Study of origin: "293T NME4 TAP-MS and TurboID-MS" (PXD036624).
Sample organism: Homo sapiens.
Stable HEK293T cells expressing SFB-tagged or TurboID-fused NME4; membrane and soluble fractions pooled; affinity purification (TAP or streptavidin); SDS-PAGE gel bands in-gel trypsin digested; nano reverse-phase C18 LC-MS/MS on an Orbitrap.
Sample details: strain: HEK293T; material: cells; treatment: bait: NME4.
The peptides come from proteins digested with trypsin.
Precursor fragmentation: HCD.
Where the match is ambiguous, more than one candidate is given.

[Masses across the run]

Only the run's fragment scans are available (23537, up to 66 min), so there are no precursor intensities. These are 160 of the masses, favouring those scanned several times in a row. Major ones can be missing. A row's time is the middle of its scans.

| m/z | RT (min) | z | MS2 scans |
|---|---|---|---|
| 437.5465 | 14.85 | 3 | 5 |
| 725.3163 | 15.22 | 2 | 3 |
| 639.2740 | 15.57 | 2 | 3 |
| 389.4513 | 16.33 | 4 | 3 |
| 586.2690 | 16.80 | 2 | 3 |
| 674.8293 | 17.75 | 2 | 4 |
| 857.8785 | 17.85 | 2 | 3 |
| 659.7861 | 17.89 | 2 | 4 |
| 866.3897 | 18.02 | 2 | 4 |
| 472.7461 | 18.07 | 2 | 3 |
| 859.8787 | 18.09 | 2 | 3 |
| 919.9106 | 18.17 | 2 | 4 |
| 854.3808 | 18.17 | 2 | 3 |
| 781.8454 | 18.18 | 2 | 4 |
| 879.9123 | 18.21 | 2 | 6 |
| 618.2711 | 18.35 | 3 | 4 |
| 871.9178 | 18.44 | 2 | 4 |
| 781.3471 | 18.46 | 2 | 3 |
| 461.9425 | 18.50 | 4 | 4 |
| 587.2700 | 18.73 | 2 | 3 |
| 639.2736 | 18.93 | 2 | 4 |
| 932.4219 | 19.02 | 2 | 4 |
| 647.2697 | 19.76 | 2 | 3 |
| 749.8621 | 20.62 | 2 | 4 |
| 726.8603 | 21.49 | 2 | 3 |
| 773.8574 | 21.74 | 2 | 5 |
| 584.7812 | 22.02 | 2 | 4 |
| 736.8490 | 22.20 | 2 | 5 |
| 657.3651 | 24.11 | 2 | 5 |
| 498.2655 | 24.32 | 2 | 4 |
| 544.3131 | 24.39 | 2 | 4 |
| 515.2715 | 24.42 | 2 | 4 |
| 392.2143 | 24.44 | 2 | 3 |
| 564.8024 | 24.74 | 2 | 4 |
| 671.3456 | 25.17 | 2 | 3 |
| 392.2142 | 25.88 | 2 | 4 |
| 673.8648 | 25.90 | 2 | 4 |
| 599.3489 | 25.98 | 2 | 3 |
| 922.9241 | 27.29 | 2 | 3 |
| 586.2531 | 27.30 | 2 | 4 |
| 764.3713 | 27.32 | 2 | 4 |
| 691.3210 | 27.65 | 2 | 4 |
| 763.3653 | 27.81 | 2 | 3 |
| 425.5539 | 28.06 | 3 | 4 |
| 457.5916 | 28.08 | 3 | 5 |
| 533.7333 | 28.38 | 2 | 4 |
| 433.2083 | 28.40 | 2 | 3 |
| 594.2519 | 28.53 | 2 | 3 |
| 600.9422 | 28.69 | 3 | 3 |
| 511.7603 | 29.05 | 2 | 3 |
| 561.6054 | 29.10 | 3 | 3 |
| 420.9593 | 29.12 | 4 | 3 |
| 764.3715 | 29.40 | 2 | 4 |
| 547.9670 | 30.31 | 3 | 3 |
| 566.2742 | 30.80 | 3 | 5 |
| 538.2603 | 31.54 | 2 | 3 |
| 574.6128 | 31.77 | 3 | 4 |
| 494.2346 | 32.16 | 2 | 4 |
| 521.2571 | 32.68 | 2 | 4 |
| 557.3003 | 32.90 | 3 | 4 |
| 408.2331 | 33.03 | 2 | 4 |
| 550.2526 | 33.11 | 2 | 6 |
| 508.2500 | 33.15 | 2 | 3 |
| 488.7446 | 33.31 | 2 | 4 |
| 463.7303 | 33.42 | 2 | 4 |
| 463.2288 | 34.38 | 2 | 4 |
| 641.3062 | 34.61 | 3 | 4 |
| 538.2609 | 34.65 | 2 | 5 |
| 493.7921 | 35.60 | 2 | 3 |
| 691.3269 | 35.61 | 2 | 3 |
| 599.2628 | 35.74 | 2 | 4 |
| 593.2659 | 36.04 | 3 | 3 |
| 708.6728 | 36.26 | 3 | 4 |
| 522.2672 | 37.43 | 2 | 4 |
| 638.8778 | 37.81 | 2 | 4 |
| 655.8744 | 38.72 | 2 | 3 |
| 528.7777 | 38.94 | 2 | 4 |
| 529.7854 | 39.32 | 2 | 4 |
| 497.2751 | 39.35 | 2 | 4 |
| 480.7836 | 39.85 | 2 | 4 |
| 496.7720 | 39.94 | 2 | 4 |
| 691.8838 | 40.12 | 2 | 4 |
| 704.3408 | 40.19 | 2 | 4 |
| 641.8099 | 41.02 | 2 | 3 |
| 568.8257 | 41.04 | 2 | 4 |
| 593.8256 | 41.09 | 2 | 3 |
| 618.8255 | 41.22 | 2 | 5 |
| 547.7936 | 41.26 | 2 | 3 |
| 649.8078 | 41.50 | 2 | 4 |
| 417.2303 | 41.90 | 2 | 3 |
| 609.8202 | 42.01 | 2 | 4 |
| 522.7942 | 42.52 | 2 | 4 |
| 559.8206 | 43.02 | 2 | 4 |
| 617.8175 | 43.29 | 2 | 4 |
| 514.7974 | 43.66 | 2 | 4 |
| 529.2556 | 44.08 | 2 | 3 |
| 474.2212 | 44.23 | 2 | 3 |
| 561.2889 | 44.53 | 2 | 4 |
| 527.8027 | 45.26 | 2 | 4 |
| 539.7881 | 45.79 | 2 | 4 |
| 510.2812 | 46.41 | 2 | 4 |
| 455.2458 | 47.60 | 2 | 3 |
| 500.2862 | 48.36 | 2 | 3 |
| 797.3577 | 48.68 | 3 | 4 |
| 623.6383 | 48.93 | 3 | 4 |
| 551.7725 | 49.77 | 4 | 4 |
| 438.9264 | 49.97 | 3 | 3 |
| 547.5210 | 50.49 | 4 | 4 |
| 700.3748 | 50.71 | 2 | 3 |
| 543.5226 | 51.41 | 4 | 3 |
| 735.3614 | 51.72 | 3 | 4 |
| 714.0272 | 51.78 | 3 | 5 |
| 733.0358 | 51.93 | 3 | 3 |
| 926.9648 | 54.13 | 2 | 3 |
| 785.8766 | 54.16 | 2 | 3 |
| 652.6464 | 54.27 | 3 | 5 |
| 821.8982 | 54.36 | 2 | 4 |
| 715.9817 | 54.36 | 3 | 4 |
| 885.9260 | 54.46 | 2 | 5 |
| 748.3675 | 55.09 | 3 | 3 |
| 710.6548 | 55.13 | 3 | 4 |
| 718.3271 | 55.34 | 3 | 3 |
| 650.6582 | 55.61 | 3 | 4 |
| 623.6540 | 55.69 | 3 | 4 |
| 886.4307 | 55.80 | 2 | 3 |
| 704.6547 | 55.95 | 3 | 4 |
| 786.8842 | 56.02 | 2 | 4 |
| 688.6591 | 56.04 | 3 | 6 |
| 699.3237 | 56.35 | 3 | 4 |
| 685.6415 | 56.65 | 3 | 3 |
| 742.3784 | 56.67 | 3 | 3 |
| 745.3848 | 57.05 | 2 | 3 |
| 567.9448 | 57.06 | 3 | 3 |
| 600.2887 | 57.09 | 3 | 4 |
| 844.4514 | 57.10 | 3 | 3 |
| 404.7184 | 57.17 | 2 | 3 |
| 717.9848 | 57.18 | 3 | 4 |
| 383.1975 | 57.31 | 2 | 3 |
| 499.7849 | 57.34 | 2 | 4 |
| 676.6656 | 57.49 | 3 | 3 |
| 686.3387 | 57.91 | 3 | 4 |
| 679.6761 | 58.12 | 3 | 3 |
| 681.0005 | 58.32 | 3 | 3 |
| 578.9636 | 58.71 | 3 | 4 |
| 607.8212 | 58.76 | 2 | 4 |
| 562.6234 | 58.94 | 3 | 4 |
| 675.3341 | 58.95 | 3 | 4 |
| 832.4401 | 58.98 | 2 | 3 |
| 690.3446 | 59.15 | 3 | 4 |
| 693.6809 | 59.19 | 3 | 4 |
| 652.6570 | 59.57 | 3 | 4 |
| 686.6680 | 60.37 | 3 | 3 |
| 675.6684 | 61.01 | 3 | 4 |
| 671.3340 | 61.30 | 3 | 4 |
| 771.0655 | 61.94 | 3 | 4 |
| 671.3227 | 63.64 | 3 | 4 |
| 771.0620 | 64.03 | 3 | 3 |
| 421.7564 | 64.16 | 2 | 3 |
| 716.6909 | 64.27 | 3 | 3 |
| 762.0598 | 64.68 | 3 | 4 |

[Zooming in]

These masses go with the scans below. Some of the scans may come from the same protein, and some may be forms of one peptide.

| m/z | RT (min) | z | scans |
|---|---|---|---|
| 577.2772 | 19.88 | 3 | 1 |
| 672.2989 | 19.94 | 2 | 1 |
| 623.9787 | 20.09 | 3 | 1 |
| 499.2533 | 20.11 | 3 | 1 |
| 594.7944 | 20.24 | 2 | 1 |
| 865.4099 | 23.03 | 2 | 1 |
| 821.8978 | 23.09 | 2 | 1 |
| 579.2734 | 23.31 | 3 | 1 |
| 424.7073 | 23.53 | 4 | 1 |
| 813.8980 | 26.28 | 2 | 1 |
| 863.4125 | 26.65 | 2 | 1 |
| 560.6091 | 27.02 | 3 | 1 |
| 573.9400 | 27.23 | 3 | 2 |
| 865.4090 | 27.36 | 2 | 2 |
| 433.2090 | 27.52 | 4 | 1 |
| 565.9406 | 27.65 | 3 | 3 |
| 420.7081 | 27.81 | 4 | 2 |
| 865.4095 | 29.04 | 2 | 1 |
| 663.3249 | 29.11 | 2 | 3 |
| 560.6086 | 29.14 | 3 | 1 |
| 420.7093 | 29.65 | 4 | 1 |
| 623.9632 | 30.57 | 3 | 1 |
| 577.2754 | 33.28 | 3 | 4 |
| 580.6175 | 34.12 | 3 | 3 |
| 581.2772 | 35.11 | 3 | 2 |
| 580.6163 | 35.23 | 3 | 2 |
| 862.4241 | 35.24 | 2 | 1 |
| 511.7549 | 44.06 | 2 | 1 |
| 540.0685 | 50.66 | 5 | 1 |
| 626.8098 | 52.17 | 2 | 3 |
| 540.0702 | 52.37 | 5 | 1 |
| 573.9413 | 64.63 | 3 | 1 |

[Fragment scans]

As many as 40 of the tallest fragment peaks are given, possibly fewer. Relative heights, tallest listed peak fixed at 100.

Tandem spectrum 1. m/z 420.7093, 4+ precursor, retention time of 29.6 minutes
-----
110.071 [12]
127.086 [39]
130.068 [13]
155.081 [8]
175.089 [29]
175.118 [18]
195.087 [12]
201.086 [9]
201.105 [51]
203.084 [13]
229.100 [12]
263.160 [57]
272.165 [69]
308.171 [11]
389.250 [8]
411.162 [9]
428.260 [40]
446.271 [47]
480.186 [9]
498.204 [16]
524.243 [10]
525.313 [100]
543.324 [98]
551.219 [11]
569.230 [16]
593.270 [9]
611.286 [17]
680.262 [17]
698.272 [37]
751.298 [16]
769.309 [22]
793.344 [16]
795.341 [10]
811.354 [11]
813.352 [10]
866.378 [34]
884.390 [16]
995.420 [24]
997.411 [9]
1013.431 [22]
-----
Peak assignments: no assignments
Best match: no confident match

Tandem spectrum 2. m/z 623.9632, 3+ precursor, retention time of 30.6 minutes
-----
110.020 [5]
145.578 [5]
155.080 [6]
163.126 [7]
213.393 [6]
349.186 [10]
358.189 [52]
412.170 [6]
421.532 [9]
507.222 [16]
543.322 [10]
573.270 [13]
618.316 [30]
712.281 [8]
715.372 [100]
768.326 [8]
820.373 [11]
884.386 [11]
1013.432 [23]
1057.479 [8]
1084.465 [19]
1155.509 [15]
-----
Peak assignments: y6 = 618.316; y7 = 715.372; y7^2 = 358.189; b9 = 884.386; b10 = 1013.432; b10^2 = 507.222; b11 = 1084.465; b12 = 1155.509; y7-H2O^2 = 349.186; int(PG) = 155.080
Best match: AMIGHTDSAEAAPGTIRGD (probable)
From: Nucleoside diphosphate kinase, mitochondrial (NME4, O00746)

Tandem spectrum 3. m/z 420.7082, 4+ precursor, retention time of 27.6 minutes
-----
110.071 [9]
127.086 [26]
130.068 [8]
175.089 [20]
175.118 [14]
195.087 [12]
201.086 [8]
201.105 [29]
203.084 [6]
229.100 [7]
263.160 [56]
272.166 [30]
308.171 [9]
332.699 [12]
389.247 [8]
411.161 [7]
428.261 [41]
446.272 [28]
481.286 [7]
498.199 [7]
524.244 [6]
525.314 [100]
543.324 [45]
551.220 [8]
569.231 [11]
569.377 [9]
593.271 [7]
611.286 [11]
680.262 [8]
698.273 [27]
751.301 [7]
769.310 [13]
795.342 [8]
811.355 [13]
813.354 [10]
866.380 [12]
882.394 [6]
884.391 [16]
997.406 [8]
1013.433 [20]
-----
Peak assignments: no assignments
Best match: unidentified

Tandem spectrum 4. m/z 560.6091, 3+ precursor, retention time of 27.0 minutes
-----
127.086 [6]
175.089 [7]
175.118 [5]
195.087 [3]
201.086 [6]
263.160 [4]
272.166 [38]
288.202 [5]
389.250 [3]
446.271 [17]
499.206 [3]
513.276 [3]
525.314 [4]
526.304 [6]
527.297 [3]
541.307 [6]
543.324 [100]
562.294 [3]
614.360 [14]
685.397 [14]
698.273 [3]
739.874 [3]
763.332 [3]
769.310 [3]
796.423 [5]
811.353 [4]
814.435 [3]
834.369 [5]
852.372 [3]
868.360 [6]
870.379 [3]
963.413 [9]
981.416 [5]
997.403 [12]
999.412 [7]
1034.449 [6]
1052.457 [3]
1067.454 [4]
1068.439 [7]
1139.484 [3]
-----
Peak assignments: y1 = 175.118; y2 = 288.202; y3 = 389.250; y4 = 446.271; y5 = 543.324; y5^2 = 272.166; y6 = 614.360; y7 = 685.397; y8 = 814.435; y5-H2O = 525.314; y5-H2O^2 = 263.160; y8-H2O = 796.423; a2 = 175.089; int(GH) = 195.087; int(AE) = 201.086
Best match: AMIGHT[Dehydrated]DSAEAAPGTIR (outside chance); alternatively AMIGHTD[Dehydrated]SAEAAPGTIR (outside chance); alternatively AMIGHTDS[Dehydrated]AEAAPGTIR (outside chance); alternatively AMIGHTDSAE[Dehydrated]AAPGTIR (outside chance)
Positional isomers that this scan does not fully resolve.
From: Nucleoside diphosphate kinase, mitochondrial (NME4, O00746)

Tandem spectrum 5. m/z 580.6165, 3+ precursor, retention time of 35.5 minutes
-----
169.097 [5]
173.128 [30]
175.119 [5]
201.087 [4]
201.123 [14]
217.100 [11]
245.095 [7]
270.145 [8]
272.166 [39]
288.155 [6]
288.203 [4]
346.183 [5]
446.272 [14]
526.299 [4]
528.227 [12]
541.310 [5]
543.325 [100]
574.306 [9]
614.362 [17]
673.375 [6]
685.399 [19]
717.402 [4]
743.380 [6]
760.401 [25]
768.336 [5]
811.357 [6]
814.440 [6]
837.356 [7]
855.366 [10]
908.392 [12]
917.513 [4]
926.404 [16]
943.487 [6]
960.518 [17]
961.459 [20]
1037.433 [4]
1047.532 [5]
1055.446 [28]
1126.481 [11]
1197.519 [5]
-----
Peak assignments: y1 = 175.119; y2 = 288.203; y4 = 446.272; y5 = 543.325; y5^2 = 272.166; y6 = 614.362; y7 = 685.399; y8 = 814.440; b2 = 245.095; b7 = 768.336; b8 = 855.366; b9 = 926.404; b10 = 1055.446; b10^2 = 528.227; b11 = 1126.481; b12 = 1197.519; y5-NH3 = 526.299; b8-H2O = 837.356; b9-H2O = 908.392; b10-H2O = 1037.433; a2 = 217.100; int(AP) = 169.097; int(AE) = 201.087
Best match: [Delta:H(2)C(2)]-AM[Oxidation]IGHTDSAEAAPGTIR (probable)
From: Nucleoside diphosphate kinase, mitochondrial (NME4, O00746)

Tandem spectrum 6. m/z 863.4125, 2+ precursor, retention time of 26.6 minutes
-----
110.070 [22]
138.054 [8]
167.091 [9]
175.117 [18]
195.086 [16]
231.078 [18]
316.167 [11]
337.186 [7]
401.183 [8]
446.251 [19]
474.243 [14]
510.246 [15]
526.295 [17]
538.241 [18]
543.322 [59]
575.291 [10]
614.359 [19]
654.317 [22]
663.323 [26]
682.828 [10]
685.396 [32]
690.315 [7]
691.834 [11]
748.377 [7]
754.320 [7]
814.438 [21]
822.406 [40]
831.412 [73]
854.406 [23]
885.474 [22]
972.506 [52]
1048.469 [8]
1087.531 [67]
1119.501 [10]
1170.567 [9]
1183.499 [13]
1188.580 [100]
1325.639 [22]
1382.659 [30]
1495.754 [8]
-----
Against scan 5, the neutral mass is about 14.02 Da lighter. Shared peaks include that scan's y1, y5, y6, y7 and y8. Shifted by that mass: scan 5's b2 to 231.078, b7 to 754.320, b12 to 1183.499.
Peak assignments: y1 = 175.117; y5 = 543.322; y6 = 614.359; y7 = 685.396; y8 = 814.438; y9 = 885.474; y10 = 972.506; y11 = 1087.531; y12 = 1188.580; y13 = 1325.639; y13^2 = 663.323; y14 = 1382.659; y14^2 = 691.834; y15 = 1495.754; y15^2 = 748.377; b2 = 231.078; b4 = 401.183; b5 = 538.241; b7 = 754.320; b12 = 1183.499; y5-NH3 = 526.295; y12-H2O = 1170.567; y13-H2O^2 = 654.317; y14-H2O^2 = 682.828; a3 = 316.167; a5 = 510.246; precursor-H2O^2 = 854.406; int(GH-CO) = 167.091; int(GH) = 195.086; H immonium = 110.070
Best match: [Formyl]-AMIGHTDSAEAAPGTIR (probable)
From: Nucleoside diphosphate kinase, mitochondrial (NME4, O00746)

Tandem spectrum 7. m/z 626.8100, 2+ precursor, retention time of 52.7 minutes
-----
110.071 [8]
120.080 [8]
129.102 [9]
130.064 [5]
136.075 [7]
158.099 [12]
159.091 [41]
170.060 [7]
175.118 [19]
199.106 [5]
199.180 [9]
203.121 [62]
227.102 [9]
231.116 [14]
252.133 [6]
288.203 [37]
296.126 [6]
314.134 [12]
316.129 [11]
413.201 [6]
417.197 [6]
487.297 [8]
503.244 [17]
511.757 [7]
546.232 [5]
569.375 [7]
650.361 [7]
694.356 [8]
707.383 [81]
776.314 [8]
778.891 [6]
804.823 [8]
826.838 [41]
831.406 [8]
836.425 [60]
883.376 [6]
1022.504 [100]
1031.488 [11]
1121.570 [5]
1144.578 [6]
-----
Peak assignments: y1 = 175.118; y4 = 487.297; y5 = 650.361; y6 = 707.383; y7 = 836.425; y8 = 1022.504; y8^2 = 511.757; y9 = 1121.570; b2 = 231.116; b3 = 417.197; b4 = 546.232; y8-NH3^2 = 503.244; a2 = 203.121; int(WE) = 316.129; Y immonium = 136.075; W immonium = 159.091
Best match: MVWEGYNVVR (secure)
From: Nucleoside diphosphate kinase, mitochondrial (NME4, O00746)

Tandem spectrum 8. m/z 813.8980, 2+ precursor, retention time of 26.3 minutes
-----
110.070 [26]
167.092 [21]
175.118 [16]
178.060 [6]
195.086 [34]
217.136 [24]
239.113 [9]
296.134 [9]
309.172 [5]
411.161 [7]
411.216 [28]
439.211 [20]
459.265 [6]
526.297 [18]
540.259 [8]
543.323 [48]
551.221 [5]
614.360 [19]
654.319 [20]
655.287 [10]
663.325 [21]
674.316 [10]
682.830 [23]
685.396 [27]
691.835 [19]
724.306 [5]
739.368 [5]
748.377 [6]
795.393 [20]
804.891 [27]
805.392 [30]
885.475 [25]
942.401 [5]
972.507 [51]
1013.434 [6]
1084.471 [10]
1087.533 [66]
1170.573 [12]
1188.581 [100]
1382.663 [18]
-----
Relative to scan 6, the neutral mass is about 99.03 Da lighter. Recurring here: scan 6's y9, y10, y11, y12, y13^2, y14, y14^2 and y15^2. Shifted by that mass: that scan's b5 to 439.211 (b4 here), b7 to 655.287 (b6 here), b12 to 1084.471 (b11 here).
Peak assignments: y1 = 175.118; y5 = 543.323; y6 = 614.360; y7 = 685.396; y9 = 885.475; y10 = 972.507; y11 = 1087.533; y12 = 1188.581; y13^2 = 663.325; y14 = 1382.663; y14^2 = 691.835; y15^2 = 748.377; b4 = 439.211; b5 = 540.259; b6 = 655.287; b9 = 942.401; b10 = 1013.434; b11 = 1084.471; y5-NH3 = 526.297; y12-H2O = 1170.573; y13-H2O^2 = 654.319; y14-H2O^2 = 682.830; y15-H2O^2 = 739.368; b7-H2O = 724.306; a2 = 217.136; a4 = 411.216; precursor-H2O^2 = 804.891; int(GH-CO) = 167.092; int(GH) = 195.086; int(HT) = 239.113; int(GHT) = 296.134; int(GHTD) = 411.161; H immonium = 110.070; precursor-H2O^2 13C = 805.392
Best match: MIGHTDSAEAAPGTIR (secure)
From: Nucleoside diphosphate kinase, mitochondrial (NME4, O00746)

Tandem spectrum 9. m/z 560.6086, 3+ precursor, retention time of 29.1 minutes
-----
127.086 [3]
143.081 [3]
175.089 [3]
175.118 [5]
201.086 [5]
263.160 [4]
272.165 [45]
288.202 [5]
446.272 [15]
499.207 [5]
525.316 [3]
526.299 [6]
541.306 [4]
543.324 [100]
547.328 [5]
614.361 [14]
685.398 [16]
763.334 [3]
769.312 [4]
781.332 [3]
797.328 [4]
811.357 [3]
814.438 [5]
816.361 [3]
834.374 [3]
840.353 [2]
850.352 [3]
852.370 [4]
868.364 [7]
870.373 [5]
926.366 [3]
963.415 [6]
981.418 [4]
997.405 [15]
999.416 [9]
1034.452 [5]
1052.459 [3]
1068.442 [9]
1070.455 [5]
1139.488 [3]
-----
Peak assignments: y1 = 175.118; y2 = 288.202; y4 = 446.272; y5 = 543.324; y5^2 = 272.165; y6 = 614.361; y7 = 685.398; y8 = 814.438; y5-H2O = 525.316; y5-NH3 = 526.299; y5-H2O^2 = 263.160; a2 = 175.089; int(AA) = 143.081; int(AE) = 201.086
Best match: AMIGHT[Dehydrated]DSAEAAPGTIR (outside chance); alternatively AMIGHTD[Dehydrated]SAEAAPGTIR (outside chance); alternatively AMIGHTDS[Dehydrated]AEAAPGTIR (outside chance)
Positional isomers that this scan does not fully resolve.
From: Nucleoside diphosphate kinase, mitochondrial (NME4, O00746), if the peptide is right

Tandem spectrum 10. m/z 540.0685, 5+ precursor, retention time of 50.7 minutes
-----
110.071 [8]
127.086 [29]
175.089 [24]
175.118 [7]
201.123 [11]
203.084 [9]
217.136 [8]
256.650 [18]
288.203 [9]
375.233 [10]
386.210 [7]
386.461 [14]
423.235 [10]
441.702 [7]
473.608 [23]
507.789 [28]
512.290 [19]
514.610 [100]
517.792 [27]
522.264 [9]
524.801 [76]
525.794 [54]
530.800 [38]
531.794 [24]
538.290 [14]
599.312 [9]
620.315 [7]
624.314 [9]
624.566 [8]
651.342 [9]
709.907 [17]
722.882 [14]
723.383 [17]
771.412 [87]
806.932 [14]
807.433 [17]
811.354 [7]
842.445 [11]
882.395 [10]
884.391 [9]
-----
Peak assignments: y1 = 175.118; y3 = 375.233; y4 = 512.290; y4^2 = 256.650; y7^2 = 423.235; y13^2 = 722.882; y14^2 = 771.412; y14^3 = 514.610; y15^2 = 806.932; y15^3 = 538.290; y16^2 = 842.445; b2 = 203.084; b9 = 884.391; a2 = 175.089; int(IS) = 201.123; H immonium = 110.071; y13^2 13C = 723.383; y15^2 13C = 807.433
Best match: AMIGHTDSAEAAPGTIRGDFSVHISR (probable)
From: Nucleoside diphosphate kinase, mitochondrial (NME4, O00746)

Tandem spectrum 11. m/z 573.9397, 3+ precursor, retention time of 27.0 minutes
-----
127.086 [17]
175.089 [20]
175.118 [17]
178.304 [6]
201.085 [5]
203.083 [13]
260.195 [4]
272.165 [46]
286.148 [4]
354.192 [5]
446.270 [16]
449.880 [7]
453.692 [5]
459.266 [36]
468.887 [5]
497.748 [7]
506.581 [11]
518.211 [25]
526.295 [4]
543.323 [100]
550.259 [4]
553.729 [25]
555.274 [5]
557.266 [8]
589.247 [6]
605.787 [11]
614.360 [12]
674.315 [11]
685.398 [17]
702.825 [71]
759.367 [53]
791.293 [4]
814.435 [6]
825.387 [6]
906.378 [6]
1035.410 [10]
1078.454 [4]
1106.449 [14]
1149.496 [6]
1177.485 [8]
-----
Relative to scan 6, the neutral mass is about 6.01 Da lighter. The peaks in common include that scan's y1, y5, y6, y7 and y8. Shifted by that mass: scan 6's b12 to 1177.485.
Peak assignments: y1 = 175.118; y4 = 446.270; y5 = 543.323; y5^2 = 272.165; y6 = 614.360; y7 = 685.398; y8 = 814.435; y12^2 = 605.787; y13^2 = 674.315; y14^2 = 702.825; y14^3 = 468.887; y15^2 = 759.367; y15^3 = 506.581; y16^3 = 550.259; b2 = 203.083; b9 = 906.378; b9^2 = 453.692; b10 = 1035.410; b10^2 = 518.211; b11 = 1106.449; b11^2 = 553.729; b12 = 1177.485; b12^2 = 589.247; y5-NH3 = 526.295; a2 = 175.089; a11 = 1078.454; a12 = 1149.496; int(AE) = 201.085
Best match: AMIGHTDSAEAAPGTIR with a sodium ion in place of a proton (+21.982 Da); the site is not settled (probable)
From: Nucleoside diphosphate kinase, mitochondrial (NME4, O00746)

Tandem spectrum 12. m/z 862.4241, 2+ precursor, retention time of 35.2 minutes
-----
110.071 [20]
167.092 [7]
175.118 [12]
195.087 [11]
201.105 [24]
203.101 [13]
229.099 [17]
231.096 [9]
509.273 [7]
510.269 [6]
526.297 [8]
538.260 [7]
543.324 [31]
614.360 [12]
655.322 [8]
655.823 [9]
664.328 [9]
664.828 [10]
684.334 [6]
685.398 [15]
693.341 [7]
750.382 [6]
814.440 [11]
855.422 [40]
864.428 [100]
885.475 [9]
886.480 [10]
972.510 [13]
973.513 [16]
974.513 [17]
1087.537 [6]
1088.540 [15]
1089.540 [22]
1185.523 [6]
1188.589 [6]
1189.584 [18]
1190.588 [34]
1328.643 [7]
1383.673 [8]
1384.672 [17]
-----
Compared with scan 5, the neutral mass is about 15.99 Da lighter. Recurring here: scan 5's y1, y5, y6, y7 and y8. Shifted by that mass: that scan's b2 to 229.099.
Peak assignments: y1 = 175.118; y5 = 543.324; y6 = 614.360; y7 = 685.398; y8 = 814.440; y9 = 885.475; y10 = 972.510; y11 = 1087.537; y12 = 1188.589; b2 = 229.099; y5-NH3 = 526.297; a2 = 201.105; H immonium = 110.071; y9 13C = 886.480; y10 13C = 973.513; y10 13C2 = 974.513
Best match: [Delta:H(2)C(2)]-AMIGHTDSAEAAPGTIR (probable)
From: Nucleoside diphosphate kinase, mitochondrial (NME4, O00746)

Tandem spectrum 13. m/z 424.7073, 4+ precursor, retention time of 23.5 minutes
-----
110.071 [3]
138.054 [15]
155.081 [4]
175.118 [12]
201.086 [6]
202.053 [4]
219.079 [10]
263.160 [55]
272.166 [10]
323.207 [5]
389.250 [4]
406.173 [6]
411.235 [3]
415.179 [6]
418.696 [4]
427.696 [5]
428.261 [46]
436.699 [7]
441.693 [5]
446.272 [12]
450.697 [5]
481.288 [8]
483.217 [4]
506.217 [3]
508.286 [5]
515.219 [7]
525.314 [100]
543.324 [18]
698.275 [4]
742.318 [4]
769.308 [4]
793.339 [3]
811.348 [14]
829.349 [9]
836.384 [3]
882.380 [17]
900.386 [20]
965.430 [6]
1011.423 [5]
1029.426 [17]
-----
Peak assignments: no assignments
Best match: none found

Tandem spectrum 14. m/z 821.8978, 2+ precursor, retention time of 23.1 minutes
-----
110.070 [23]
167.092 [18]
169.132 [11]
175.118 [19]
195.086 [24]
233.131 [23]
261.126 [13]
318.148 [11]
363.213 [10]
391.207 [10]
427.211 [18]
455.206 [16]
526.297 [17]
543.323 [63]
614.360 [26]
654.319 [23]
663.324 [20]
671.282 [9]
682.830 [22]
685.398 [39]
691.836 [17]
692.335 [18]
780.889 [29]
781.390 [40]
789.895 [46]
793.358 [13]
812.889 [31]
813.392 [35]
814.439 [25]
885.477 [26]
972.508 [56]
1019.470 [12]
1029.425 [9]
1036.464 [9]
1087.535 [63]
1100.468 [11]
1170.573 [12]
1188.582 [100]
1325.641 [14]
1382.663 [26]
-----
Against scan 8, this peptide measures about 16.00 Da heavier. Recurring here: scan 8's y7, y9, y10, y11, y12, y13^2, y14 and y14^2. Moved by the same mass: that scan's b4 to 455.206, b6 to 671.282, b10 to 1029.425, b11 to 1100.468.
Peak assignments: y1 = 175.118; y5 = 543.323; y6 = 614.360; y7 = 685.398; y8 = 814.439; y9 = 885.477; y10 = 972.508; y11 = 1087.535; y12 = 1188.582; y13 = 1325.641; y13^2 = 663.324; y14 = 1382.663; y14^2 = 691.836; b2 = 261.126; b3 = 318.148; b4 = 455.206; b6 = 671.282; b10 = 1029.425; b11 = 1100.468; y5-NH3 = 526.297; y12-H2O = 1170.573; y13-H2O^2 = 654.319; y14-H2O^2 = 682.830; b4-CH4SO = 391.207; b11-CH4SO = 1036.464; a2 = 233.131; a4 = 427.211; precursor-CH4SO^2 = 789.895; precursor-H2O^2 = 812.889; int(GH-CO) = 167.092; int(GH) = 195.086; H immonium = 110.070; y14^2 13C = 692.335; precursor-H2O^2 13C = 813.392
Best match: M[Oxidation]IGHTDSAEAAPGTIR (secure)
From: Nucleoside diphosphate kinase, mitochondrial (NME4, O00746)

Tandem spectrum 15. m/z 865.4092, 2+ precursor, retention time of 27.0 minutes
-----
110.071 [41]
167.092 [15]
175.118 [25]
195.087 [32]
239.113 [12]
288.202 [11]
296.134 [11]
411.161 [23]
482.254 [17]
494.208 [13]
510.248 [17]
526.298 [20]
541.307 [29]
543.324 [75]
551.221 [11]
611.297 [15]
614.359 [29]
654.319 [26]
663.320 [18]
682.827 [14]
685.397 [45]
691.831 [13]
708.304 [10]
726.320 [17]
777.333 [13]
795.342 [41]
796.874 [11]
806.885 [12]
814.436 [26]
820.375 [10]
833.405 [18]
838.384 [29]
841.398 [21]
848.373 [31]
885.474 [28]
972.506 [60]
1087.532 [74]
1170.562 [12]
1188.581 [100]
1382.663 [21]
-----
Compared with scan 6, the neutral mass is about 3.99 Da heavier. The peaks in common include scan 6's y8, y9, y10, y11, y12, y13^2, y14 and y14^2.
Peak assignments: y1 = 175.118; y2 = 288.202; y5 = 543.324; y6 = 614.359; y7 = 685.397; y8 = 814.436; y9 = 885.474; y10 = 972.506; y11 = 1087.532; y12 = 1188.581; y13^2 = 663.320; y14 = 1382.663; y14^2 = 691.831; y5-NH3 = 526.298; y12-H2O = 1170.562; y13-H2O^2 = 654.319; y14-H2O^2 = 682.827; int(GH-CO) = 167.092; int(GH) = 195.087; int(HT) = 239.113; int(GHT) = 296.134; int(GHTD) = 411.161; H immonium = 110.071
Best match: AM[Dioxidation]IGHTDSAEAAPGTIR (probable)
From: Nucleoside diphosphate kinase, mitochondrial (NME4, O00746)

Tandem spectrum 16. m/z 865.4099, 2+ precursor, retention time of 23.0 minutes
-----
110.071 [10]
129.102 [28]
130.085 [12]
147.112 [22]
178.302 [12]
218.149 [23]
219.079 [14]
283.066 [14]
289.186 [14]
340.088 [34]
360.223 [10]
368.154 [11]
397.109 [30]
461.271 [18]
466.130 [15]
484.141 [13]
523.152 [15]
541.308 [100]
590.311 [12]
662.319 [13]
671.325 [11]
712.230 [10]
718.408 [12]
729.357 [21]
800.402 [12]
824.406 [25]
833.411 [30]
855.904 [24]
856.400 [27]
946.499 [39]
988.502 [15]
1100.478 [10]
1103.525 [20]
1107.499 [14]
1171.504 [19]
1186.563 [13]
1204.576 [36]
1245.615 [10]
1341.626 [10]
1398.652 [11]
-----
Peak assignments: y10 = 988.502; y11 = 1103.525; y12 = 1204.576; y13 = 1341.626; y13^2 = 671.325; y14 = 1398.652; b2 = 219.079; b11 = 1100.478; b12 = 1171.504; y5-H2O = 541.308; y12-H2O = 1186.563; y13-H2O^2 = 662.319; b12-CH4SO = 1107.499; precursor-CH4SO^2 = 833.411; precursor-H2O^2 = 856.400; H immonium = 110.071
Best match: AM[Oxidation]IGHTDSAEAAP[Oxidation]GTIR (favoured)
From: Nucleoside diphosphate kinase, mitochondrial (NME4, O00746), if the peptide is right

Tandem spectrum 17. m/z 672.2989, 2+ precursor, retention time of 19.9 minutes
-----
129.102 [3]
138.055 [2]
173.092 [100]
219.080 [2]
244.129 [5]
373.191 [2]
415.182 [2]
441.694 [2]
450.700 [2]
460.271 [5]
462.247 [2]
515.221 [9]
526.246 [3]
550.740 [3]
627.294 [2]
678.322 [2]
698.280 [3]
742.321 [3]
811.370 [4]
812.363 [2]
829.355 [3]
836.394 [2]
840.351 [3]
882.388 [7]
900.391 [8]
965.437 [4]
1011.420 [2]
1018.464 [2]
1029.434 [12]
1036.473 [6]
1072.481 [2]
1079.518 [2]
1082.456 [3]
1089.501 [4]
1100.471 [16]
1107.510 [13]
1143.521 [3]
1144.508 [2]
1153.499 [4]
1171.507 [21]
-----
Peak assignments: y2 = 173.092; y3 = 244.129; b2 = 219.080; b5 = 526.246; b6 = 627.294; b7 = 742.321; b8 = 829.355; b8^2 = 415.182; b9 = 900.391; b9^2 = 450.700; b10 = 1029.434; b10^2 = 515.221; b11 = 1100.471; b11^2 = 550.740; b12 = 1171.507; y12-H2O = 1107.510; b5-CH4SO = 462.247; b7-CH4SO = 678.322; b9-CH4SO = 836.394; b9-H2O = 882.388; b9-H2O^2 = 441.694; b10-CH4SO = 965.437; b10-H2O = 1011.420; b11-CH4SO = 1036.473; b11-H2O = 1082.456; b12-H2O = 1153.499; a11 = 1072.481; a12 = 1143.521
Best match: AM[Oxidation]IGHTDSAEAAPG (probable)
From: Nucleoside diphosphate kinase, mitochondrial (NME4, O00746)

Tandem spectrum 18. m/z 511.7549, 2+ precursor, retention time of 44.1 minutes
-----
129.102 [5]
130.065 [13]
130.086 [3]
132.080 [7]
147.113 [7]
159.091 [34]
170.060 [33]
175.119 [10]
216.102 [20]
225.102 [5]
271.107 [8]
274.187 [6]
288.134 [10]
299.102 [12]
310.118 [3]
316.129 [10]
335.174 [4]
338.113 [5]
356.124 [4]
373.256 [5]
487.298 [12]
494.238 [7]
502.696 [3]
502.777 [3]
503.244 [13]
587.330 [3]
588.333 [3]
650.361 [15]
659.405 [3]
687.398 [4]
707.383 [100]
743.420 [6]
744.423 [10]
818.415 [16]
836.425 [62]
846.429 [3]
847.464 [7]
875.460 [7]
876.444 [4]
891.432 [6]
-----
Relative to scan 7, the neutral mass is about 230.11 Da lighter. Recurring here: that scan's y1, y4, y5, y6 and y7. Moved by the same mass: that scan's b4 to 316.129 (b2 here).
Peak assignments: y1 = 175.119; y2 = 274.187; y3 = 373.256; y4 = 487.298; y5 = 650.361; y6 = 707.383; y7 = 836.425; b2 = 316.129; y7-H2O = 818.415; a2 = 288.134; precursor-NH3^2 = 503.244; W immonium = 159.091
Best match: WEGYNVVR (secure)
From: Nucleoside diphosphate kinase, mitochondrial (NME4, O00746)

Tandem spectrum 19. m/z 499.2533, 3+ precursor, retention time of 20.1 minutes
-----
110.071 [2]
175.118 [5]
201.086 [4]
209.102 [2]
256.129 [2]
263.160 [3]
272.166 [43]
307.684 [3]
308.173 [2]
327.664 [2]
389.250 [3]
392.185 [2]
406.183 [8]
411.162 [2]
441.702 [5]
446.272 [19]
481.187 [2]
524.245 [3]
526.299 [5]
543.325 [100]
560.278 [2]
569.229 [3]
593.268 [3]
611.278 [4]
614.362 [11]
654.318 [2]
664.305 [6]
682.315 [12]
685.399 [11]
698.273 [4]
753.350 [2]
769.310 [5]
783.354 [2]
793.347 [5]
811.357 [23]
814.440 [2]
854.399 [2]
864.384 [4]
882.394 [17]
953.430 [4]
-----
Relative to scan 8, the neutral mass is about 131.04 Da lighter. The peaks in common include scan 8's y1, y5, y6 and y7. Shifted by that mass: scan 8's b4 to 308.173 (b3 here), b6 to 524.245 (b5 here), b9 to 811.357 (b8 here), b10 to 882.394 (b9 here), b11 to 953.430 (b10 here).
Peak assignments: y1 = 175.118; y3 = 389.250; y4 = 446.272; y5 = 543.325; y5^2 = 272.166; y6 = 614.362; y6^2 = 307.684; y7 = 685.399; y8 = 814.440; b3 = 308.173; b5 = 524.245; b6 = 611.278; b7 = 682.315; b8 = 811.357; b8^2 = 406.183; b9 = 882.394; b9^2 = 441.702; b10 = 953.430; y5-NH3 = 526.299; y5-H2O^2 = 263.160; y13-H2O^2 = 654.318; b6-H2O = 593.268; b7-H2O = 664.305; b8-H2O = 793.347; b9-H2O = 864.384; a9 = 854.399; int(AE) = 201.086; int(PGT) = 256.129; int(GHTD) = 411.162; H immonium = 110.071
Best match: IGHTDSAEAAPGTIR (secure)
From: Nucleoside diphosphate kinase, mitochondrial (NME4, O00746)

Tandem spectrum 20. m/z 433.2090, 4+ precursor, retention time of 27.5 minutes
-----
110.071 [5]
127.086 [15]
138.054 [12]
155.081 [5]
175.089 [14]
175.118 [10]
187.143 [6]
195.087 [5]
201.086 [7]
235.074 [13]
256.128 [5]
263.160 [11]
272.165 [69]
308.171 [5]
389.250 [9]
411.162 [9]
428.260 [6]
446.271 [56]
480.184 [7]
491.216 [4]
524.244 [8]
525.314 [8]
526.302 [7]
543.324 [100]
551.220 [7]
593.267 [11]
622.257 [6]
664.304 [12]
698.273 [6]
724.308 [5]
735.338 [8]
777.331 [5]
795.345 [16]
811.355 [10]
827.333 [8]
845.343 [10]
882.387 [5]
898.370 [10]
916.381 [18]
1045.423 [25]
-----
Against scan 6, the neutral mass is about 4.00 Da heavier. Recurring here: scan 6's y1 and y5. Shifted by that mass: that scan's b2 to 235.074.
Peak assignments: y1 = 175.118; y3 = 389.250; y4 = 446.271; y5 = 543.324; y5^2 = 272.165; b2 = 235.074; b8 = 845.343; b9 = 916.381; b10 = 1045.423; y4-H2O = 428.260; y5-H2O = 525.314; y5-NH3 = 526.302; y5-H2O^2 = 263.160; b8-H2O = 827.333; b9-H2O = 898.370; int(PG-CO) = 127.086; int(PG) = 155.081; int(GH) = 195.087; int(AE) = 201.086; int(PGT) = 256.128; int(IGH) = 308.171; int(GHTD) = 411.162; H immonium = 110.071
Best match: AM[Dioxidation]IGHTDSAEAAPGTIR (probable)
From: Nucleoside diphosphate kinase, mitochondrial (NME4, O00746)

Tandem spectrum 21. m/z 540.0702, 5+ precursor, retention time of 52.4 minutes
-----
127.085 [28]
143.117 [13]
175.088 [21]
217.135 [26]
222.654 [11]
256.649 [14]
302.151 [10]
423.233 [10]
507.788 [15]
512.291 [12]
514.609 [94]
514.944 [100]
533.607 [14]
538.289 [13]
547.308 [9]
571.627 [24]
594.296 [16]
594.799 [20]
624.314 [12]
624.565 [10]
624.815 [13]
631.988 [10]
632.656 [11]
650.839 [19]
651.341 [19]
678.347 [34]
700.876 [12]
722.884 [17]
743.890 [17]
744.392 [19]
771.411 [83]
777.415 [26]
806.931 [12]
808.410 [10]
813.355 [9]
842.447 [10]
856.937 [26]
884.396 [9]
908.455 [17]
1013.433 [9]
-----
Same precursor as scan 10, but 2 min later. The peaks in common include that scan's y4^2, y7^2, y13^2, y14^2, y14^3, y15^2, y15^3 and y16^2.
Peak assignments: y4 = 512.291; y4^2 = 256.649; y7^2 = 423.233; y13^2 = 722.884; y14^2 = 771.411; y14^3 = 514.609; y15^2 = 806.931; y15^3 = 538.289; y16^2 = 842.447; b8 = 813.355; b9 = 884.396; b10 = 1013.433; a2 = 175.088; int(MIG) = 302.151; y14^3 13C = 514.944
Best match: AMIGHTDSAEAAPGTIRGDFSVHISR (probable)
From: Nucleoside diphosphate kinase, mitochondrial (NME4, O00746)

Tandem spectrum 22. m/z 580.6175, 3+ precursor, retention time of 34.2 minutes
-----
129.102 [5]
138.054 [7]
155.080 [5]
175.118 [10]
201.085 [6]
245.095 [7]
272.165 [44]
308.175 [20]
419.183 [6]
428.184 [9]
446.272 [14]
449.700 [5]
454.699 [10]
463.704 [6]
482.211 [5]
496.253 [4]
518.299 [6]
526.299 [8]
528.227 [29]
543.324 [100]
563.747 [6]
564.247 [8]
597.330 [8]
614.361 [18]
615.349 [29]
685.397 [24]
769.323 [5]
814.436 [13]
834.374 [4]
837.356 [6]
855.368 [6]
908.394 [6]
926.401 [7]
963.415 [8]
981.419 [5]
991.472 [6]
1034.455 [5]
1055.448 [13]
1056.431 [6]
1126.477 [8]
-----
Same precursor as scan 5. Recurring here: that scan's b11, y1, y4, y5, y5^2, y6, y7 and y8.
Peak assignments: y1 = 175.118; y4 = 446.272; y5 = 543.324; y5^2 = 272.165; y6 = 614.361; y7 = 685.397; y8 = 814.436; b2 = 245.095; b8 = 855.368; b8^2 = 428.184; b9 = 926.401; b9^2 = 463.704; b10 = 1055.448; b10^2 = 528.227; b11 = 1126.477; b11^2 = 563.747; y5-NH3 = 526.299; y6-NH3 = 597.330; b8-H2O = 837.356; b8-H2O^2 = 419.183; b9-H2O = 908.394; b9-H2O^2 = 454.699; int(PG) = 155.080; int(AE) = 201.085; b11^2 13C = 564.247
Best match: [Delta:H(2)C(2)]-AM[Oxidation]IGHTDSAEAAPGTIR (probable)
From: Nucleoside diphosphate kinase, mitochondrial (NME4, O00746)

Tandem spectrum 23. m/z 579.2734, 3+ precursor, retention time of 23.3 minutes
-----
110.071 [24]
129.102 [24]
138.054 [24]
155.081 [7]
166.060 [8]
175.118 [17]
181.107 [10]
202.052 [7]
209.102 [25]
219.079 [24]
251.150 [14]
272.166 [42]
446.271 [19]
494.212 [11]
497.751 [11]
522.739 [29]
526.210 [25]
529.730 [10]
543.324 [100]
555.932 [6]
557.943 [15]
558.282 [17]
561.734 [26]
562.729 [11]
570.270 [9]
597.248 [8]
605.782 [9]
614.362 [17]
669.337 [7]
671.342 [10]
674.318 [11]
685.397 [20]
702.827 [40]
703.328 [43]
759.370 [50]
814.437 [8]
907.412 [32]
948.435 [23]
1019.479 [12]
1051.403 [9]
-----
Relative to scan 11, this peptide measures about 16.00 Da heavier. The peaks in common include that scan's y5^2, y6, y7, y8, y12^2, y13^2, y14^2 and y15^2. Moved by the same mass, divided by the ion's charge: that scan's b2 to 219.079, b10 to 1051.403, b10^2 to 526.210, b11^2 to 561.734, b12^2 to 597.248.
Peak assignments: y1 = 175.118; y4 = 446.271; y5 = 543.324; y5^2 = 272.166; y6 = 614.362; y7 = 685.397; y8 = 814.437; y12^2 = 605.782; y13^2 = 674.318; y14^2 = 702.827; y15^2 = 759.370; b2 = 219.079; b10 = 1051.403; b10^2 = 526.210; b11^2 = 561.734; b12^2 = 597.248; b2-CH4SO = 155.081; precursor-CH4SO^3 = 557.943; H immonium = 110.071; precursor-CH4SO^3 13C = 558.282; y14^2 13C = 703.328
Best match: AM[Oxidation]IGHTDSAEAAPGTIR + a sodium ion in place of a proton (+21.982 Da) (site open) (probable)
From: Nucleoside diphosphate kinase, mitochondrial (NME4, O00746)

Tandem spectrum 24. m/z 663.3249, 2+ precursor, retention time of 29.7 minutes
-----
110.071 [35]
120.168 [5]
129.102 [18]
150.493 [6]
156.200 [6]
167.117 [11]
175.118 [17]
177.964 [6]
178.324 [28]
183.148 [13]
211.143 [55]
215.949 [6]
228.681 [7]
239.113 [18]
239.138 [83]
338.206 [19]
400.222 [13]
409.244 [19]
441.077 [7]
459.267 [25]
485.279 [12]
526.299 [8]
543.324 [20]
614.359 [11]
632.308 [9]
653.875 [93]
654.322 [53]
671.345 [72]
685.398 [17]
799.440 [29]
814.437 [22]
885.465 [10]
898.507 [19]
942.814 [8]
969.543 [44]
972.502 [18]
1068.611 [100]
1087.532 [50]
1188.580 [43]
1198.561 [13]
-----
Compared with scan 19, this peptide measures about 170.10 Da lighter. The peaks in common include that scan's y1, y5, y6, y7 and y8.
Peak assignments: y1 = 175.118; y5 = 543.324; y6 = 614.359; y7 = 685.398; y8 = 814.437; y9 = 885.465; y10 = 972.502; y11 = 1087.532; y12 = 1188.580; b2 = 239.113; y5-NH3 = 526.299; precursor-H2O^2 = 654.322; H immonium = 110.071
Best match: HTDSAEAAPGTIR (secure)
From: Nucleoside diphosphate kinase, mitochondrial (NME4, O00746)

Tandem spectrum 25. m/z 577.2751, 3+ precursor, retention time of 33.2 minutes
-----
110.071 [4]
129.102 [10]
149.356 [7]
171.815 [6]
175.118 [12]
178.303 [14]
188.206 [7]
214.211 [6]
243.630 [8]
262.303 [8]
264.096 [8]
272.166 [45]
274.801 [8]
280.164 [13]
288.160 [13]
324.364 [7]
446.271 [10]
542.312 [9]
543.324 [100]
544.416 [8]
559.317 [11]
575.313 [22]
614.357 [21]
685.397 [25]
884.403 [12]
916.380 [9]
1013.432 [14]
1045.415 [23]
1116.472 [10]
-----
Peak assignments: y1 = 175.118; y4 = 446.271; y5 = 543.324; y5^2 = 272.166; y6 = 614.357; y7 = 685.397; b9 = 916.380; b10 = 1045.415; b11 = 1116.472; H immonium = 110.071
Best match: AM[Dioxidation]IGHTDSAEAAPGTIR (outside chance)
From: Nucleoside diphosphate kinase, mitochondrial (NME4, O00746), if the peptide is right

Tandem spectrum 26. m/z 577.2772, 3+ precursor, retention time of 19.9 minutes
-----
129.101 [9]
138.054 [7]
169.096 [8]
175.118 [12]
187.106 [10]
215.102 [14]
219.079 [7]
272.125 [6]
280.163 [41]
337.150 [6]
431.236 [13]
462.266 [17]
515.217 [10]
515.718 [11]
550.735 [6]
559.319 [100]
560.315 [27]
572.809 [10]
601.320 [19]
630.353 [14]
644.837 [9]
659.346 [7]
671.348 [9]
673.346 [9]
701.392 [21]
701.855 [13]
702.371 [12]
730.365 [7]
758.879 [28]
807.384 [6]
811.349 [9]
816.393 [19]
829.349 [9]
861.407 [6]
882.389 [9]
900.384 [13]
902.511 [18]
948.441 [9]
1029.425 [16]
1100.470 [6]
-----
Peak assignments: no assignments
Best match: unassigned

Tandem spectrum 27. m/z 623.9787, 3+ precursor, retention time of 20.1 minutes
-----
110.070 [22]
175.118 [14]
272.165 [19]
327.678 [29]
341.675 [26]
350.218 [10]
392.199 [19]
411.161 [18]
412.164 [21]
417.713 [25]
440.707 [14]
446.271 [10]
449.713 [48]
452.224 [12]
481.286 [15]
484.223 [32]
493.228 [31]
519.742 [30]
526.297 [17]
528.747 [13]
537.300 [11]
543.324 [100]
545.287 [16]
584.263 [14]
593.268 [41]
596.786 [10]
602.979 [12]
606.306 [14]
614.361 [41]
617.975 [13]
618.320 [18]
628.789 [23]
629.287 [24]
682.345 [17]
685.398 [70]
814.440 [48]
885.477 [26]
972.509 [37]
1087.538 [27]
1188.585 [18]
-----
Against scan 14, the neutral mass is about 227.13 Da heavier. Shared peaks include that scan's y5, y6, y7, y8, y9, y10, y11 and y12. Shifted by that mass: that scan's b3 to 545.287 (b5 here), b4 to 682.345 (b6 here).
Peak assignments: y1 = 175.118; y4 = 446.271; y5 = 543.324; y5^2 = 272.165; y6 = 614.361; y7 = 685.398; y8 = 814.440; y9 = 885.477; y10 = 972.509; y11 = 1087.538; y12 = 1188.585; b5 = 545.287; b6 = 682.345; b6^2 = 341.675; b7^2 = 392.199; b8^2 = 449.713; b9^2 = 493.228; b10^2 = 528.747; b11^2 = 593.268; b12^2 = 628.789; y5-NH3 = 526.297; b5-CH4SO = 481.286; b8-H2O^2 = 440.707; b9-H2O^2 = 484.223; b10-H2O^2 = 519.742; b11-H2O^2 = 584.263; precursor-H2O^3 = 617.975; int(GHTD) = 411.161; H immonium = 110.070; b12^2 13C = 629.287
Best match: RAM[Oxidation]IGHTDSAEAAPGTIR (secure)
From: Nucleoside diphosphate kinase, mitochondrial (NME4, O00746)

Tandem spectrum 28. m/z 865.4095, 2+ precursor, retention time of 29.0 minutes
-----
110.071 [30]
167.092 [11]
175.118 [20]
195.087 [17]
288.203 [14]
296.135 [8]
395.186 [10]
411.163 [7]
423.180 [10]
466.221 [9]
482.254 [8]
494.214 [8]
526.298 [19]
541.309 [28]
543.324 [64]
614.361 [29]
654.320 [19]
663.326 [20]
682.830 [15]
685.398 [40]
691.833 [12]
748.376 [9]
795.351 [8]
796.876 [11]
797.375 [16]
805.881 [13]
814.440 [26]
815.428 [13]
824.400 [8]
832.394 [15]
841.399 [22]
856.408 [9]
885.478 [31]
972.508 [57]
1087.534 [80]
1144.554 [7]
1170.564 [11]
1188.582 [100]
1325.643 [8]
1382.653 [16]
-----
Same precursor as scan 15, but 2 min later. Recurring here: that scan's y8, y9, y10, y11, y12, y13^2, y14 and y14^2.
Peak assignments: y1 = 175.118; y2 = 288.203; y5 = 543.324; y6 = 614.361; y7 = 685.398; y8 = 814.440; y9 = 885.478; y10 = 972.508; y11 = 1087.534; y12 = 1188.582; y13 = 1325.643; y13^2 = 663.326; y14 = 1382.653; y14^2 = 691.833; y15^2 = 748.376; b8^2 = 423.180; y5-NH3 = 526.298; y12-H2O = 1170.564; y13-H2O^2 = 654.320; y14-H2O^2 = 682.830; precursor-H2O^2 = 856.408; int(GH-CO) = 167.092; int(GH) = 195.087; int(GHT) = 296.135; int(GHTD) = 411.163; H immonium = 110.071
Best match: AM[Dioxidation]IGHTDSAEAAPGTIR (probable)
From: Nucleoside diphosphate kinase, mitochondrial (NME4, O00746)

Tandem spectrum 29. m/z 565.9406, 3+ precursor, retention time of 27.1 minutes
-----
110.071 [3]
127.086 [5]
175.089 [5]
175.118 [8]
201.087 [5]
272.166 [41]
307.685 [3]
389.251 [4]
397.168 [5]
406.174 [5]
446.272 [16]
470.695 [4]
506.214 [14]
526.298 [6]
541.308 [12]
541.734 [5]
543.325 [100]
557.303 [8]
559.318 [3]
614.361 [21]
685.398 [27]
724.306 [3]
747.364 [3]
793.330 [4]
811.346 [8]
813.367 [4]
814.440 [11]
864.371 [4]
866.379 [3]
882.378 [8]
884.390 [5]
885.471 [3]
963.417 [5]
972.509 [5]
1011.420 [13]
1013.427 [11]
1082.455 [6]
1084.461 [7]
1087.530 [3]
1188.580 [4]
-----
Peak assignments: y1 = 175.118; y3 = 389.251; y4 = 446.272; y5 = 543.325; y5^2 = 272.166; y6 = 614.361; y6^2 = 307.685; y7 = 685.398; y8 = 814.440; y9 = 885.471; y10 = 972.509; y11 = 1087.530; b7 = 724.306; b8 = 811.346; b8^2 = 406.174; b9 = 882.378; b10 = 1011.420; b10^2 = 506.214; b11 = 1082.455; b11^2 = 541.734; y5-NH3 = 526.298; b8-H2O = 793.330; b8-H2O^2 = 397.168; b9-H2O = 864.371; int(AE) = 201.087; H immonium = 110.071
Best match: AM[Oxidation]IGHT[Dehydrated]DSAEAAPGTIR (uncertain); alternatively AMIGH[Oxidation]T[Dehydrated]DSAEAAPGTIR (outside chance); alternatively AM[Oxidation]IGHTD[Dehydrated]SAEAAPGTIR (outside chance)
Positional isomers that this scan does not fully resolve.
From: Nucleoside diphosphate kinase, mitochondrial (NME4, O00746), if the peptide is right

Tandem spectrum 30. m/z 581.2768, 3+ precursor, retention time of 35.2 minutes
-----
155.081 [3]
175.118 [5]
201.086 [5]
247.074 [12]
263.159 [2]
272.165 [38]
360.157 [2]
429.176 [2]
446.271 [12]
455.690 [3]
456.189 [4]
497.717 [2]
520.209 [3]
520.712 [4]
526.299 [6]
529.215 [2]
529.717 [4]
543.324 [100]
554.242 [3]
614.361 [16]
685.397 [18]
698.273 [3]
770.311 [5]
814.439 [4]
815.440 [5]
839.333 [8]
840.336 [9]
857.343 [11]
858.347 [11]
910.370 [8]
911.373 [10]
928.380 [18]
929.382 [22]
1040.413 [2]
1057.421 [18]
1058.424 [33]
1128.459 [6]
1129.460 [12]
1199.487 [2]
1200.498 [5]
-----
Compared with scan 6, the neutral mass is about 16.00 Da heavier. Recurring here: scan 6's y1, y5, y6, y7 and y8. Shifted by that mass: that scan's b2 to 247.074, b5 to 554.242, b7 to 770.311, b12 to 1199.487.
Peak assignments: y1 = 175.118; y4 = 446.271; y5 = 543.324; y5^2 = 272.165; y6 = 614.361; y7 = 685.397; y8 = 814.439; b2 = 247.074; b3 = 360.157; b5 = 554.242; b7 = 770.311; b8 = 857.343; b8^2 = 429.176; b9 = 928.380; b10 = 1057.421; b10^2 = 529.215; b11 = 1128.459; b12 = 1199.487; y5-NH3 = 526.299; y5-H2O^2 = 263.159; b8-H2O = 839.333; b9-H2O = 910.370; b9-H2O^2 = 455.690; b10-H2O^2 = 520.209; int(PG) = 155.081; int(AE) = 201.086; b10-H2O^2 13C = 520.712; b8 13C = 858.347
Best match: [Formyl]-AM[Oxidation]IGHTDSAEAAPGTIR (probable)
From: Nucleoside diphosphate kinase, mitochondrial (NME4, O00746)

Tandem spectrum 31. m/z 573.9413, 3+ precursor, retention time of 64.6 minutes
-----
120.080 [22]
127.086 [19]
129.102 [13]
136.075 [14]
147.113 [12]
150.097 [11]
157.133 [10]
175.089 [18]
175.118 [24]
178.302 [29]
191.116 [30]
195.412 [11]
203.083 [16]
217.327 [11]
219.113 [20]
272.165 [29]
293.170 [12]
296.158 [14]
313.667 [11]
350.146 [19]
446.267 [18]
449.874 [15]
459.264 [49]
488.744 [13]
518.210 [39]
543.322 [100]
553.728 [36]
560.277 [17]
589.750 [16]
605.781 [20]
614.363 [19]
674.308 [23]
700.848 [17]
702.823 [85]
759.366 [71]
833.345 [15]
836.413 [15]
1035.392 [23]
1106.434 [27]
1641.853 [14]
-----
Same precursor as scan 11, but 38 min later. A modification may sit on another residue here, which would move the fragments between the two sites. The peaks in common include scan 11's y4, y5, y5^2, y6, y12^2, y13^2, y14^2 and y15^2.
Peak assignments: y1 = 175.118; y4 = 446.267; y5 = 543.322; y5^2 = 272.165; y6 = 614.363; y8 = 836.413; y12^2 = 605.781; y13^2 = 674.308; y14^2 = 702.823; y15^2 = 759.366; b2 = 203.083; b10 = 1035.392; b10^2 = 518.210; b11 = 1106.434; b11^2 = 553.728; y10-H2O^2 = 488.744; a2 = 175.089
Best match: AMIGHTDSAEAAPGTIR plus a sodium ion in place of a proton (+21.982 Da), site not determined (probable)
From: Nucleoside diphosphate kinase, mitochondrial (NME4, O00746)

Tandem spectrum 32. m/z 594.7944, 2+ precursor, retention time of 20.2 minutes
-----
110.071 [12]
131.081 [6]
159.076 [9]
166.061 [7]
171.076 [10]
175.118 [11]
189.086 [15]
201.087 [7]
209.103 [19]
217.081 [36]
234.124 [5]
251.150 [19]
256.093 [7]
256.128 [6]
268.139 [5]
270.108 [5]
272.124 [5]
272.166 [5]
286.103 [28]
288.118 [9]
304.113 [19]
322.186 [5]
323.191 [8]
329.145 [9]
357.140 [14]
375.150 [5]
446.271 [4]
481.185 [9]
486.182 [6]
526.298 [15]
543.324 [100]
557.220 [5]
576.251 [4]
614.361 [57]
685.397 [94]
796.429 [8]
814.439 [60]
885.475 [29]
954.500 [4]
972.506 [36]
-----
Against scan 24, the neutral mass is about 137.06 Da lighter. Recurring here: scan 24's y1, y5, y6, y7, y8, y9 and y10.
Peak assignments: y1 = 175.118; y4 = 446.271; y5 = 543.324; y6 = 614.361; y7 = 685.397; y8 = 814.439; y9 = 885.475; y10 = 972.506; b2 = 217.081; b3 = 304.113; b4 = 375.150; y5-NH3 = 526.298; y8-H2O = 796.429; y10-H2O = 954.500; b3-H2O = 286.103; b4-H2O = 357.140; b5-H2O = 486.182; b6-H2O = 557.220; a2 = 189.086; int(SA-CO) = 131.081; int(SA) = 159.076; int(AE) = 201.087; int(PGT) = 256.128; int(SAE-H2O) = 270.108; int(AEA) = 272.124; int(SAE) = 288.118
Best match: TDSAEAAPGTIR (secure)
From: Nucleoside diphosphate kinase, mitochondrial (NME4, O00746)

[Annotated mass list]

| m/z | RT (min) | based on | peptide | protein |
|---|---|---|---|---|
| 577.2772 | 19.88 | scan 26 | unknown | - |
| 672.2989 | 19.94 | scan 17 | AM[Oxidation]IGHTDSAEAAPG | NME4 |
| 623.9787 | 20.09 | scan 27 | RAM[Oxidation]IGHTDSAEAAPGTIR | NME4 |
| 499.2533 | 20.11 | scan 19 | IGHTDSAEAAPGTIR | NME4 |
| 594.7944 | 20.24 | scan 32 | TDSAEAAPGTIR | NME4 |
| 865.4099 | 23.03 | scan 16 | AM[Oxidation]IGHTDSAEAAP[Oxidation]GTIR (uncertain) | NME4, if the peptide is right |
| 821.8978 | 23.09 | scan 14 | M[Oxidation]IGHTDSAEAAPGTIR | NME4 |
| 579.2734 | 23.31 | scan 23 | AM[Oxidation]IGHTDSAEAAPGTIR and a sodium ion in place of a proton (+21.982 Da), position not fixed by the fragments | NME4 |
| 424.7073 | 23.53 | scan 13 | unknown | - |
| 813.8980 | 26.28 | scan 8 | MIGHTDSAEAAPGTIR | NME4 |
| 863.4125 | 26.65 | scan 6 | [Formyl]-AMIGHTDSAEAAPGTIR | NME4 |
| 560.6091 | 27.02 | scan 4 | AMIGHT[Dehydrated]DSAEAAPGTIR (site uncertain) | NME4 |
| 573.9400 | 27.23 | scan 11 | AMIGHTDSAEAAPGTIR, carrying a sodium ion in place of a proton (+21.982 Da) at an undetermined site | NME4 |
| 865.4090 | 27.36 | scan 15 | AM[Dioxidation]IGHTDSAEAAPGTIR | NME4 |
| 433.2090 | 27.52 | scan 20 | AM[Dioxidation]IGHTDSAEAAPGTIR | NME4 |
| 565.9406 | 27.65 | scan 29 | AM[Oxidation]IGHT[Dehydrated]DSAEAAPGTIR (only a guess) | NME4, if the peptide is right |
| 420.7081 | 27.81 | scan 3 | unknown | - |
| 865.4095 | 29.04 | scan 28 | AM[Dioxidation]IGHTDSAEAAPGTIR | NME4 |
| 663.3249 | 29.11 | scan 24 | HTDSAEAAPGTIR | NME4 |
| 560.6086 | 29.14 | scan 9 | AMIGHT[Dehydrated]DSAEAAPGTIR (only a guess) | NME4, if the peptide is right |
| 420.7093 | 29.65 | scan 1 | unknown | - |
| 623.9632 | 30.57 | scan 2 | AMIGHTDSAEAAPGTIRGD | NME4 |
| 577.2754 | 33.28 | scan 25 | AM[Dioxidation]IGHTDSAEAAPGTIR (only a guess) | NME4, if the peptide is right |
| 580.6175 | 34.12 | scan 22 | [Delta:H(2)C(2)]-AM[Oxidation]IGHTDSAEAAPGTIR | NME4 |
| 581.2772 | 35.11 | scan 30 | [Formyl]-AM[Oxidation]IGHTDSAEAAPGTIR | NME4 |
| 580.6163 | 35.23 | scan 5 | [Delta:H(2)C(2)]-AM[Oxidation]IGHTDSAEAAPGTIR | NME4 |
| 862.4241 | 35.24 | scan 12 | [Delta:H(2)C(2)]-AMIGHTDSAEAAPGTIR | NME4 |
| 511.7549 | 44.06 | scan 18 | WEGYNVVR | NME4 |
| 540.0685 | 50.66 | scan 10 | AMIGHTDSAEAAPGTIRGDFSVHISR | NME4 |
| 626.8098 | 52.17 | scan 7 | MVWEGYNVVR | NME4 |
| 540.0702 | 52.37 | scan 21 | AMIGHTDSAEAAPGTIRGDFSVHISR | NME4 |
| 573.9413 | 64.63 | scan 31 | AMIGHTDSAEAAPGTIR and a sodium ion in place of a proton (+21.982 Da), position not fixed by the fragments | NME4 |

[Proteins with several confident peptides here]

- Scans 2, 4, 5, 6, 7, 8, 10, 11, 12, 14, 15, 17, 18, 19, 20, 21, 22, 23, 24, 27, 28, 30, 31 and 32: 11 peptides of Nucleoside diphosphate kinase, mitochondrial (NME4, O00746). These scans cover residues 109-118 and 121-147 of its 187 residues. Scans 9, 16, 25 and 29 may belong here too.